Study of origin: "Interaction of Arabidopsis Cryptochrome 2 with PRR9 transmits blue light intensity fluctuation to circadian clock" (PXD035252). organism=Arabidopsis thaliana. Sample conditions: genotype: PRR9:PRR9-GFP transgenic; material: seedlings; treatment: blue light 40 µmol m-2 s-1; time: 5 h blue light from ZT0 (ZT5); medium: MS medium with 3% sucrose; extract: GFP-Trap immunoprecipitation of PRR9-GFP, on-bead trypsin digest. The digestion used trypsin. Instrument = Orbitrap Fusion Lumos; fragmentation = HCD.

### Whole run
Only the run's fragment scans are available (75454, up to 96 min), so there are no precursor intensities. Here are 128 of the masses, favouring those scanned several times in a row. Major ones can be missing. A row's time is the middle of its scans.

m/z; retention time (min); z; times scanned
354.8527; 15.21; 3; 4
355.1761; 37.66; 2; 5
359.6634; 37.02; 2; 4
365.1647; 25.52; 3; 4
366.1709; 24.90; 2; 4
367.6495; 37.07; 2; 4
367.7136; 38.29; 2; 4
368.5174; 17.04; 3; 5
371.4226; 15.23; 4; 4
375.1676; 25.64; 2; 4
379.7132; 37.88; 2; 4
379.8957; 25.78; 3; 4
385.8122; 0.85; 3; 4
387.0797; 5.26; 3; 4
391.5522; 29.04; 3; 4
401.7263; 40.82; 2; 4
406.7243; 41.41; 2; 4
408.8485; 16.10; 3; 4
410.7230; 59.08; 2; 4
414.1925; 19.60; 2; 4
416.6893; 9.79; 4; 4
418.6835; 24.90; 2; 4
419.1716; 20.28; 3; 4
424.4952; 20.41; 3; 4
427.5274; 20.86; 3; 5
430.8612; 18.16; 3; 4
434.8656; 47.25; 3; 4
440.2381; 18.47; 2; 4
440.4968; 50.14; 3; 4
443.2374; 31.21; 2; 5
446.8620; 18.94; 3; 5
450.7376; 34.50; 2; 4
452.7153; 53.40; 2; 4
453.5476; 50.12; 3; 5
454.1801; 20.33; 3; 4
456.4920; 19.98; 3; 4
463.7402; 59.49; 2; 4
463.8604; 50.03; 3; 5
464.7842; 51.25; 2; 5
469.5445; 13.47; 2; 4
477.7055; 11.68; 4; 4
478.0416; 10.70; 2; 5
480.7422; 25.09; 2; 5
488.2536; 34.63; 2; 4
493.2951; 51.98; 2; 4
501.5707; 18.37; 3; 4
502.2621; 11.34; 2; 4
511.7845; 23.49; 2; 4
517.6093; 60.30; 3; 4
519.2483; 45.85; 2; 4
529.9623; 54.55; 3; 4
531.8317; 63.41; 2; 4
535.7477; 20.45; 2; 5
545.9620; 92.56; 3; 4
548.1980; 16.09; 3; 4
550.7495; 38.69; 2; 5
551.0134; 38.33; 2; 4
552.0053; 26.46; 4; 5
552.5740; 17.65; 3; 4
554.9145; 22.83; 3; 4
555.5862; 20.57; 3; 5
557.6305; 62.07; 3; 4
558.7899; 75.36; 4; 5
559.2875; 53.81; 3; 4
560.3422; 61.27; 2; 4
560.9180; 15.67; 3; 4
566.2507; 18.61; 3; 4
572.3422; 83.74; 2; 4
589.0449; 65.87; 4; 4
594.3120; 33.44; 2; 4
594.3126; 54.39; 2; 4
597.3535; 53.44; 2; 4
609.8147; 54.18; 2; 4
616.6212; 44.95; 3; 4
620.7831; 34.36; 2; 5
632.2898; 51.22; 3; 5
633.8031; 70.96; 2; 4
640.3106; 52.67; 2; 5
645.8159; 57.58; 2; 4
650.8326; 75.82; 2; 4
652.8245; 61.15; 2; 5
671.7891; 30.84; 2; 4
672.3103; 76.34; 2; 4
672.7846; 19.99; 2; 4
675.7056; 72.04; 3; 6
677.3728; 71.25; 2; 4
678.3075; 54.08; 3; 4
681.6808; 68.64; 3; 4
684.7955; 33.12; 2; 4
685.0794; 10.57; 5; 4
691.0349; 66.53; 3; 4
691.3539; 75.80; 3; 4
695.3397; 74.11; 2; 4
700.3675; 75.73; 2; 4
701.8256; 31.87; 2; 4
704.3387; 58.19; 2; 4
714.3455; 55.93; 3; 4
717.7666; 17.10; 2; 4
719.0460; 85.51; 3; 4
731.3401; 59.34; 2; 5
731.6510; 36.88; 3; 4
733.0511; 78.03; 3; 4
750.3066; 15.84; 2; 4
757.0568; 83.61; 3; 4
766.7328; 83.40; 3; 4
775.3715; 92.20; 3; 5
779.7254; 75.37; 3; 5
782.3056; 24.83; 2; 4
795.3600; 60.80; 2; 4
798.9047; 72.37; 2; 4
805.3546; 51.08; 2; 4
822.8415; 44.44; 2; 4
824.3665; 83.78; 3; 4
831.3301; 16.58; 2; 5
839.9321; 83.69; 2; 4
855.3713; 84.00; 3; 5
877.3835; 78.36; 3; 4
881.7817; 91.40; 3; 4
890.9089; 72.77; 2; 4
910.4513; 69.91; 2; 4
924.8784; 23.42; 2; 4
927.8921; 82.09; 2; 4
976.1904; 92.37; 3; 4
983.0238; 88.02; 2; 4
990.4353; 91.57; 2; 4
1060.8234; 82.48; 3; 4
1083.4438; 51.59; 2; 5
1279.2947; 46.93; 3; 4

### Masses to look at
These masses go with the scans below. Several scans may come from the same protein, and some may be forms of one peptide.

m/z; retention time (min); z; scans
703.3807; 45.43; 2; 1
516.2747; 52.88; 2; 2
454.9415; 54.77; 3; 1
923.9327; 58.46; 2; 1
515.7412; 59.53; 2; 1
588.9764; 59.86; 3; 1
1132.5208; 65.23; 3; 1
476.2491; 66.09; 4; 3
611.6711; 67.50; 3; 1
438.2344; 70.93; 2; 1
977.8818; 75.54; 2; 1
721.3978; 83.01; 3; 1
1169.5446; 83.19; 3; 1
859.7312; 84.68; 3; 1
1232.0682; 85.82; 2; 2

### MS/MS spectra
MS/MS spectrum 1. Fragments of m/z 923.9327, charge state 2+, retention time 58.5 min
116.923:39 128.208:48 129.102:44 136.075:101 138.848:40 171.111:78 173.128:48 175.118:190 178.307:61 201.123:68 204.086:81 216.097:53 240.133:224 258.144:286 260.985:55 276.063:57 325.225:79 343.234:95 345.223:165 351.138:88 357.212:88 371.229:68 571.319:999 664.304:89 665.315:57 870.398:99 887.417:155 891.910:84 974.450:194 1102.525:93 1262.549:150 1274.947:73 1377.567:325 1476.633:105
Fragment matches: 175.118 = y1 | 345.223 = y3 | 571.319 = y5 | 887.417 = y8 | 974.450 = y9 | 1262.549 = y11 | 1377.567 = y12 | 1476.633 = y13 | 171.111 = b2 | 258.144 = b3 | 371.229 = b4 | 870.398 = y8-17 | 240.133 = b3-18 | 343.234 = a4 | 173.128 = int(SL-28) | 201.123 = int(SL) | 216.097 = int(QS) | 276.063 = int(DC[Carbamidomethyl]) | 357.212 = int(GSLV)
Proposed peptide: IGSLVDC[Carbamidomethyl]QSSNDPEGLR
How sure: 0.99
Source protein: Protein mago nashi homolog (MAGO, O23676)

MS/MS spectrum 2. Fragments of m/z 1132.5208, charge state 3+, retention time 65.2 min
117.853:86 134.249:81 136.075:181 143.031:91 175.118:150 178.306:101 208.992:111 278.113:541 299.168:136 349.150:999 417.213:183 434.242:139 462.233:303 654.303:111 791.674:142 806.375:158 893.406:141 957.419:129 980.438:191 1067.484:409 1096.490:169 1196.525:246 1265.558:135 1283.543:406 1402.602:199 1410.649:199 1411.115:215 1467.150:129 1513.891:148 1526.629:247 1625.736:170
Fragment matches: 175.118 = y1 | 806.375 = y9 | 893.406 = y10 | 980.438 = y11 | 1283.543 = y14 | 1526.629 = y16 | 278.113 = b2 | 349.150 = b3 | 462.233 = b4 | 434.242 = a4 | 299.168 = int(NAI) | 136.075 = immonium Y
Proposed peptide: YNAILPASN[Deamidated]HFQEGQVVNESESSSSSGATGNGR
How sure: 0.35
Other candidates: YNAILPASNHFQEGQVVNESESSSSSGATGNGR selected as M+1 0.30; YNAILPASNHFQEGQ[Deamidated]VVNESESSSSSGATGNGR 0.10; YNAILPASNHFQ[Deamidated]EGQVVNESESSSSSGATGNGR 0.10
Source protein: PAP/OAS1 substrate-binding domain superfamily (NTP6, F4J4G2)

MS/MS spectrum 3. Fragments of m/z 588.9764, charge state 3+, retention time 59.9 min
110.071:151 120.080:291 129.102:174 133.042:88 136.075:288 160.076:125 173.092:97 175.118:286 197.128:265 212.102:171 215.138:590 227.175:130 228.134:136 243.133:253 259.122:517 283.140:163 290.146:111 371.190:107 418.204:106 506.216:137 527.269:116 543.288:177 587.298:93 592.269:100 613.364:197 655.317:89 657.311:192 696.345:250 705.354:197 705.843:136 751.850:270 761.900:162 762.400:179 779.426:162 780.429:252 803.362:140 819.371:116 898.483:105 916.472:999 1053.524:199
Fragment matches: 175.118 = y1 | 290.146 = y2 | 506.216 = y4 | 916.472 = y8 | 1053.524 = y9 | 527.269 = y9^2 | 705.354 = y12^2 | 761.900 = y13^2 | 243.133 = b2 | 696.345 = y12-18^2 | 215.138 = a2 | 227.175 = int(II) | 228.134 = int(QV) | 371.190 = int(IEQ) | 110.071 = immonium H | 762.400 = y13^2 M+1
Proposed peptide: EIIEQVHPTLVSEDR
How sure: 0.99
Source protein: PAP/OAS1 substrate-binding domain superfamily (NTP6, F4J4G2)

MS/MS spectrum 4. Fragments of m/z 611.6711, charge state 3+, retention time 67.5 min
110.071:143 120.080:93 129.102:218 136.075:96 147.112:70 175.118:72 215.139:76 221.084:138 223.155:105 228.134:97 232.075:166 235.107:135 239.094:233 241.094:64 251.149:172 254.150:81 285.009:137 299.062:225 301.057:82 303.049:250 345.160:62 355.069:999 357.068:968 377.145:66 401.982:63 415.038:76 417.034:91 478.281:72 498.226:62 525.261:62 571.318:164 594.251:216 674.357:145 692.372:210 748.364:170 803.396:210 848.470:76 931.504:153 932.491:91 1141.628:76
Fragment matches: 175.118 = y1 | 674.357 = y6 | 803.396 = y7 | 1141.628 = y10 | 571.318 = y10^2 | 848.470 = y15^2 | 251.149 = b2 | 478.281 = b4 | 692.372 = b6 | 223.155 = a2 | 110.071 = immonium H
Proposed peptide: HLNIVDPLKETNNLGR
How sure: 0.99
Source protein: PAP/OAS1 substrate-binding domain superfamily (NTP6, F4J4G2)

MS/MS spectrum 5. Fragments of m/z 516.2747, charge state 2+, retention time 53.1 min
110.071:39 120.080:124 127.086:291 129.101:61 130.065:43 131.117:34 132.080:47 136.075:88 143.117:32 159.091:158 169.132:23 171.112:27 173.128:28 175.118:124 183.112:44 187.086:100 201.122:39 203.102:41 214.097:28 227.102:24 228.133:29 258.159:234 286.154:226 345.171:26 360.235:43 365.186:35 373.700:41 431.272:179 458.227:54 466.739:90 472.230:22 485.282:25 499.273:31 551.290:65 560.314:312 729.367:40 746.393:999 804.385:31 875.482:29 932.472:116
Fragment matches: 175.118 = y1 | 360.235 = y3 | 431.272 = y4 | 560.314 = y5 | 746.393 = y6 | 373.700 = y6^2 | 932.472 = y7 | 466.739 = y7^2 | 286.154 = b2 | 472.230 = b3 | 729.367 = y6-17 | 365.186 = y6-17^2 | 458.227 = y7-17^2 | 258.159 = a2 | 159.091 = immonium W
Proposed peptide: VWWEAGKR
How sure: 0.99
Source protein: Large ribosomal subunit protein bL28c (RPL28, O22795)

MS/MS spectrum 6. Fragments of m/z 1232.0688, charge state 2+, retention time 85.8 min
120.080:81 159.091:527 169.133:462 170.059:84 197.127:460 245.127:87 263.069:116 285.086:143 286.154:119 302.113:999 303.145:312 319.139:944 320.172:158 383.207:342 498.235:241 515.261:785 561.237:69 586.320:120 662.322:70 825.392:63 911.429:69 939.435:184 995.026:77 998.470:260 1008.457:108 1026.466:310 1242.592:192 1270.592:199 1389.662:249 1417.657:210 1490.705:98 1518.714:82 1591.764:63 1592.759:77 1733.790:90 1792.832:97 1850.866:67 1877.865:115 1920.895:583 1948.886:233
Fragment matches: 319.139 = y2 | 515.261 = y4 | 320.172 = b2 | 662.322 = b6 | 825.392 = b7 | 939.435 = b8 | 1026.466 = b9 | 1270.592 = b11 | 1417.657 = b12 | 1518.714 = b13 | 1733.790 = b15 | 1877.865 = b17 | 1948.886 = b18 | 302.113 = y2-17 | 498.235 = y4-17 | 303.145 = b2-17 | 1008.457 = b9-18 | 998.470 = a9 | 1242.592 = a11 | 1389.662 = a12 | 1490.705 = a13 | 1920.895 = a18 | 169.133 = int(PV-28) | 197.127 = int(PV) | 245.127 = int(PF) | 286.154 = int(VW) | 383.207 = int(PVW) | 120.080 = immonium F | 159.091 = immonium W
Proposed peptide: YRPASSYNSPFFTTNSGAPVWN
How sure: 0.99
Source protein: Catalase-2 (CAT2, P25819)

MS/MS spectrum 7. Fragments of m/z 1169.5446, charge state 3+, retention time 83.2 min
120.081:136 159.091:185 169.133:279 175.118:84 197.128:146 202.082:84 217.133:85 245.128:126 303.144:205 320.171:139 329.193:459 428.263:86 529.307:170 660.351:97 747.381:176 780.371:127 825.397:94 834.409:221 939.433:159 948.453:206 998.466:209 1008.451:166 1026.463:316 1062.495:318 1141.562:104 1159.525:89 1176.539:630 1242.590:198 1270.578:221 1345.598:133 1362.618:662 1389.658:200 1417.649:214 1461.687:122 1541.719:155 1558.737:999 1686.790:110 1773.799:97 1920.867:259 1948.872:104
Relative to scan 6, the neutral mass is about 1043.49 Da heavier. The peaks in common include scan 6's b2, b7, b8, b9, b11, b12 and b18. Moved by the same mass: that scan's y2 to 1362.618 (y12 here), y4 to 1558.737 (y14 here).
Fragment matches: 175.118 = y1 | 329.193 = y3 | 428.263 = y4 | 529.307 = y5 | 660.351 = y6 | 747.381 = y7 | 834.409 = y8 | 948.453 = y9 | 1062.495 = y10 | 1176.539 = y11 | 1362.618 = y12 | 1461.687 = y13 | 1558.737 = y14 | 1686.790 = y16 | 320.171 = b2 | 825.397 = b7 | 939.433 = b8 | 1026.463 = b9 | 1270.578 = b11 | 1417.649 = b12 | 1948.872 = b18 | 1159.525 = y11-17 | 1345.598 = y12-17 | 1541.719 = y14-17 | 303.144 = b2-17 | 1008.451 = b9-18 | 998.466 = a9 | 1242.590 = a11 | 1389.658 = a12 | 169.133 = int(PV-28) | 197.128 = int(PV) | 202.082 = int(NS) | 217.133 = int(PF-28) | 245.128 = int(PF) | 120.081 = immonium F | 159.091 = immonium W
Proposed peptide: YRPASSYNSPFFTTNSGAPVWNNNSSMTVGPR
How sure: 0.99
Source protein: Catalase-2 (CAT2, P25819)

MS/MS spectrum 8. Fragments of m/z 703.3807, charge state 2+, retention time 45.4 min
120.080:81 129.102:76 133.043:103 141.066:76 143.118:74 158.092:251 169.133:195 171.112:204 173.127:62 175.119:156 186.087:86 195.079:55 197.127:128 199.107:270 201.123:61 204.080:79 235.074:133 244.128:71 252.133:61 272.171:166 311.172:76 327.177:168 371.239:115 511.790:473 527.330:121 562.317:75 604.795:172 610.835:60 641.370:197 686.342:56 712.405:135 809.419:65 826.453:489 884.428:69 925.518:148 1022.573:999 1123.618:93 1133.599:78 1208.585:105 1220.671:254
Fragment matches: 175.119 = y1 | 272.171 = y2 | 371.239 = y3 | 527.330 = y5 | 641.370 = y6 | 712.405 = y7 | 826.453 = y8 | 925.518 = y9 | 1022.573 = y10 | 511.790 = y10^2 | 1123.618 = y11 | 562.317 = y11^2 | 1220.671 = y12 | 610.835 = y12^2 | 186.087 = b2 | 809.419 = y8-17 | 158.092 = a2 | 169.133 = int(PV-28) | 171.112 = int(PT-28) | 197.127 = int(PV) | 199.107 = int(PT) | 311.172 = int(PVN)
Proposed peptide: NAPTPVNANGVVPR
How sure: 0.99
Source protein: PAP/OAS1 substrate-binding domain superfamily (NTP6, F4J4G2)

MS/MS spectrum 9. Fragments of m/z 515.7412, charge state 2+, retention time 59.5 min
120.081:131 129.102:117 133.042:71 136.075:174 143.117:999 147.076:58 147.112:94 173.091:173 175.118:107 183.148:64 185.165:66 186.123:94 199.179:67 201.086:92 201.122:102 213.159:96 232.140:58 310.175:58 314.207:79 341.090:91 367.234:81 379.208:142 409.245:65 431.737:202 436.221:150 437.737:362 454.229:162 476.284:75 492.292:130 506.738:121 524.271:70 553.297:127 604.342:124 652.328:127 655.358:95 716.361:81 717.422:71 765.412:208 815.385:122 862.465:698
Fragment matches: 175.118 = y1 | 232.140 = y2 | 379.208 = y3 | 492.292 = y4 | 655.358 = y5 | 815.385 = y6 | 506.738 = p-18^2 | 120.081 = immonium F | 133.042 = immonium C(cam) | 136.075 = immonium Y
Proposed peptide: QSC[Carbamidomethyl]YLFGR
How sure: 0.99
Source protein: FHA domain-containing protein DDL (DDL, Q8W4D8)

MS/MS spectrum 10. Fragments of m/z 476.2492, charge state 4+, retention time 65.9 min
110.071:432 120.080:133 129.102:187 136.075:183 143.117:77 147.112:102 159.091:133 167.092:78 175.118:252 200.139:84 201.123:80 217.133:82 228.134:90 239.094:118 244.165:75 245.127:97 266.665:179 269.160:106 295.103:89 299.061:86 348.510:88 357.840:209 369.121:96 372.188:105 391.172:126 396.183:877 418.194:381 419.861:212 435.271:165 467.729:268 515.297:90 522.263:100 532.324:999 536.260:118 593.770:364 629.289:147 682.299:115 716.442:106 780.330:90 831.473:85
Fragment matches: 175.118 = y1 | 435.271 = y3 | 532.324 = y4 | 266.665 = y4^2 | 716.442 = y6 | 831.473 = y7 | 418.194 = b8^2 | 467.729 = b9^2 | 536.260 = b10^2 | 357.840 = b10^3 | 593.770 = b11^2 | 396.183 = b11^3 | 629.289 = b12^2 | 419.861 = b12^3 | 515.297 = y4-17 | 167.092 = a2 | 217.133 = int(PF-28) | 245.127 = int(PF) | 110.071 = immonium H | 120.080 = immonium F
Proposed peptide: HGSGQRPDVHDAIPFLR
How sure: 0.99
Source protein: PAP/OAS1 substrate-binding domain superfamily (NTP6, F4J4G2)

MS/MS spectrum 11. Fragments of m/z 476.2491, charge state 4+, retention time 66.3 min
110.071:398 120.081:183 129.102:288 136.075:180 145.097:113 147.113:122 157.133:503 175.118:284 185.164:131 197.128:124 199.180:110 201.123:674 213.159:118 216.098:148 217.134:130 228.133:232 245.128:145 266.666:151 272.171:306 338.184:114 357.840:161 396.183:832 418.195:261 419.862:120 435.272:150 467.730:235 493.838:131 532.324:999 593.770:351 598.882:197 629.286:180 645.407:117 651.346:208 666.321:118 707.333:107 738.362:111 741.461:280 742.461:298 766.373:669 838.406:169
The same precursor as scan 10 and at about the same time. Recurring here: that scan's b11^2, b11^3, b12^2, b12^3, y1, y3, y4 and y4^2.
Fragment matches: 175.118 = y1 | 435.272 = y3 | 532.324 = y4 | 266.666 = y4^2 | 645.407 = y5 | 418.195 = b8^2 | 467.730 = b9^2 | 357.840 = b10^3 | 593.770 = b11^2 | 396.183 = b11^3 | 629.286 = b12^2 | 419.862 = b12^3 | 217.134 = int(PF-28) | 245.128 = int(PF) | 110.071 = immonium H | 120.081 = immonium F
Proposed peptide: HGSGQRPDVHDAIPFLR
How sure: 0.99
Source protein: PAP/OAS1 substrate-binding domain superfamily (NTP6, F4J4G2)

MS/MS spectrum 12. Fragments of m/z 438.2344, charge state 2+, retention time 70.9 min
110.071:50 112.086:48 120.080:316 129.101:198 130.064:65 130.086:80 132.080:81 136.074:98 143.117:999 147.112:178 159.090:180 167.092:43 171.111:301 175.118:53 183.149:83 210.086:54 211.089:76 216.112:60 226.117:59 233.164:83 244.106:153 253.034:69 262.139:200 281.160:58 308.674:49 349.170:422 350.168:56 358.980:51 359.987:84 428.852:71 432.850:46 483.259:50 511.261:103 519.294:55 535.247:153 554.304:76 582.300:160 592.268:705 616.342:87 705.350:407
Fragment matches: 147.112 = y1 | 262.139 = y2 | 349.170 = y3 | 535.247 = y4 | 592.268 = y5 | 705.350 = y6 | 171.111 = b2 | 129.101 = y1-18 | 130.086 = y1-17 | 143.117 = a2 | 216.112 = int(GW-28) | 244.106 = int(GW) | 159.090 = immonium W
Proposed peptide: GLLGWSDK
How sure: 0.99
Source protein: EP1-like glycoprotein 2 (At1g78830, Q9ZVA2)

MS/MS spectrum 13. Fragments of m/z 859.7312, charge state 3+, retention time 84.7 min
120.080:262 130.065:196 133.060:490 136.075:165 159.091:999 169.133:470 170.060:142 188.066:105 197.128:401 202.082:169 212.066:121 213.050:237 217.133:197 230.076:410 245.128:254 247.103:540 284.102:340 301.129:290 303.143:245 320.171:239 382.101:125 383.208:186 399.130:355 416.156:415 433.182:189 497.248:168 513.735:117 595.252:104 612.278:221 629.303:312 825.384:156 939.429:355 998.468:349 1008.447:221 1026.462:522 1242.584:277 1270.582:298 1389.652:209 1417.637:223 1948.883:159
Relative to scan 6, this peptide measures about 114.05 Da heavier. Shared peaks include scan 6's b2, b7, b8, b9, b11 and b18. Shifted by that mass: scan 6's y2 to 433.182 (y3 here), y4 to 629.303 (y5 here).
Fragment matches: 133.060 = y1 | 247.103 = y2 | 433.182 = y3 | 629.303 = y5 | 320.171 = b2 | 825.384 = b7 | 939.429 = b8 | 1026.462 = b9 | 513.735 = b9^2 | 1270.582 = b11 | 1948.883 = b18 | 230.076 = y2-17 | 416.156 = y3-17 | 612.278 = y5-17 | 303.143 = b2-17 | 1008.447 = b9-18 | 998.468 = a9 | 1242.584 = a11 | 169.133 = int(PV-28) | 197.128 = int(PV) | 202.082 = int(NS) | 217.133 = int(PF-28) | 245.128 = int(PF) | 301.129 = int(WN) | 383.208 = int(PVW) | 497.248 = int(PVWN) | 120.080 = immonium F | 136.075 = immonium Y | 159.091 = immonium W
Proposed peptide: YRPASSYNSPFFTTNSGAPVWNN
How sure: 0.90
Source protein: Catalase-2 (CAT2, P25819)

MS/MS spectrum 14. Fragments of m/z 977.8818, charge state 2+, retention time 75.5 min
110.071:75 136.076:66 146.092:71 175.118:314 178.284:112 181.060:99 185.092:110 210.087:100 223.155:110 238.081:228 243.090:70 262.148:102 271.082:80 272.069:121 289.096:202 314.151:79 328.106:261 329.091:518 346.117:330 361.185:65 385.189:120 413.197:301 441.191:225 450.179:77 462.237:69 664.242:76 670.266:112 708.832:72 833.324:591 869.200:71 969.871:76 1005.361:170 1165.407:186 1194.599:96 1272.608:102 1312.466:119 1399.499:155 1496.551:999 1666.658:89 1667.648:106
Fragment matches: 175.118 = y1 | 450.179 = y3 | 670.266 = y5 | 833.324 = y6 | 1005.361 = y8 | 1165.407 = y9 | 1312.466 = y10 | 1399.499 = y11 | 1496.551 = y12 | 1666.658 = y14 | 289.096 = b2 | 346.117 = b3 | 271.082 = b2-18 | 272.069 = b2-17 | 328.106 = b3-18 | 329.091 = b3-17 | 441.191 = b4-18 | 185.092 = int(PS) | 664.242 = int(PSFC[Carbamidomethyl]GD) | 136.076 = immonium Y | 1667.648 = y14 M+1
Proposed peptide: QC[Carbamidomethyl]GLPSFC[Carbamidomethyl]GDYGYC[Carbamidomethyl]DR
How sure: 0.99
Source protein: EP1-like glycoprotein 2 (At1g78830, Q9ZVA2)

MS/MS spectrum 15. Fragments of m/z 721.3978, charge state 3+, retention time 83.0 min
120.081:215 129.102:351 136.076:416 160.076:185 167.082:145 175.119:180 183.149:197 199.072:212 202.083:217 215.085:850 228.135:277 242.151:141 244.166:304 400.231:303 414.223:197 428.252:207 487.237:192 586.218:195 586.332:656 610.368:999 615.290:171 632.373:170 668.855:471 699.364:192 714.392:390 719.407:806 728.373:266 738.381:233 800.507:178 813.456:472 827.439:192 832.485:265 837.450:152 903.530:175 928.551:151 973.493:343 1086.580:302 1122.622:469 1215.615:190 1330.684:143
Fragment matches: 632.373 = y5 | 719.407 = y6 | 832.485 = y7 | 903.530 = y8 | 738.381 = y13^2 | 800.507 = b7 | 928.551 = b8 | 1330.684 = b12 | 129.102 = y1-18 | 120.081 = immonium F
Proposed peptide: KLGQLFLQSDEAISSELRK
How sure: 0.45
Other candidates: KLGQIFLQSDEAISSELRK 0.45
Source protein: PAP/OAS1 substrate-binding domain superfamily (NTP6, F4J4G2)

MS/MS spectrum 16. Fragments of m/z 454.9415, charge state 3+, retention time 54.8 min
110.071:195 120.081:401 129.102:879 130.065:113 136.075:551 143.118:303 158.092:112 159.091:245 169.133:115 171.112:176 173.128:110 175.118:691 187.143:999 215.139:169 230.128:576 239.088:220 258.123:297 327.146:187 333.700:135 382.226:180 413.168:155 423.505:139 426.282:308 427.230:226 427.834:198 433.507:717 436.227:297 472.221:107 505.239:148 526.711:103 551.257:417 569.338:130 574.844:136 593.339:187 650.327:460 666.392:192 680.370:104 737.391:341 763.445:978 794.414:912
Fragment matches: 175.118 = y1 | 569.338 = y5 | 666.392 = y6 | 333.700 = y6^2 | 763.445 = y7 | 382.226 = y7^2 | 574.844 = y11^2 | 215.139 = b2 | 158.092 = y1-17 | 187.143 = a2
Proposed peptide: TISGIKPPPSLPR
How sure: 0.90
Source protein: Uncharacterized protein At2g18900 (At2g18900, O64620)

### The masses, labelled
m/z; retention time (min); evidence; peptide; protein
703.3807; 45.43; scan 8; NAPTPVNANGVVPR; NTP6
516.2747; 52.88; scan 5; VWWEAGKR; RPL28
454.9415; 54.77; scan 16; TISGIKPPPSLPR; Uncharacterized protein At2g18900 (O64620)
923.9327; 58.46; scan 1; IGSLVDC[Carbamidomethyl]QSSNDPEGLR; MAGO
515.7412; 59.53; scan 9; QSC[Carbamidomethyl]YLFGR; DDL
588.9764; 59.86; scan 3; EIIEQVHPTLVSEDR; NTP6
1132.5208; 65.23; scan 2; YNAILPASN[Deamidated]HFQEGQVVNESESSSSSGATGNGR (uncertain); NTP6
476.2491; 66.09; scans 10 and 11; HGSGQRPDVHDAIPFLR; NTP6
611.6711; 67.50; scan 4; HLNIVDPLKETNNLGR; NTP6
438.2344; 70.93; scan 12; GLLGWSDK; At1g78830
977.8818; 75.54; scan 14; QC[Carbamidomethyl]GLPSFC[Carbamidomethyl]GDYGYC[Carbamidomethyl]DR; At1g78830
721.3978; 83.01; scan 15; KLGQLFLQSDEAISSELRK (I or L uncertain); NTP6
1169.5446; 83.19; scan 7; YRPASSYNSPFFTTNSGAPVWNNNSSMTVGPR; CAT2
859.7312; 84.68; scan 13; YRPASSYNSPFFTTNSGAPVWNN; CAT2
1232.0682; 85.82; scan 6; YRPASSYNSPFFTTNSGAPVWN; CAT2

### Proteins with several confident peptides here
- Scans 2, 3, 4, 8, 10, 11 and 15: 6 peptides of PAP/OAS1 substrate-binding domain superfamily (NTP6, F4J4G2). These scans cover residues 43-57, 307-322, 342-360, 369-385, 389-421 and 635-648 of its 829 residues.
- Scans 6, 7 and 13: 3 peptides of Catalase-2 (CAT2, P25819). These scans cover residues 6-37 of its 492 residues.
- Scans 12 and 14: 2 peptides of EP1-like glycoprotein 2 (At1g78830, Q9ZVA2). These scans cover residues 331-346 and 357-364 of its 455 residues.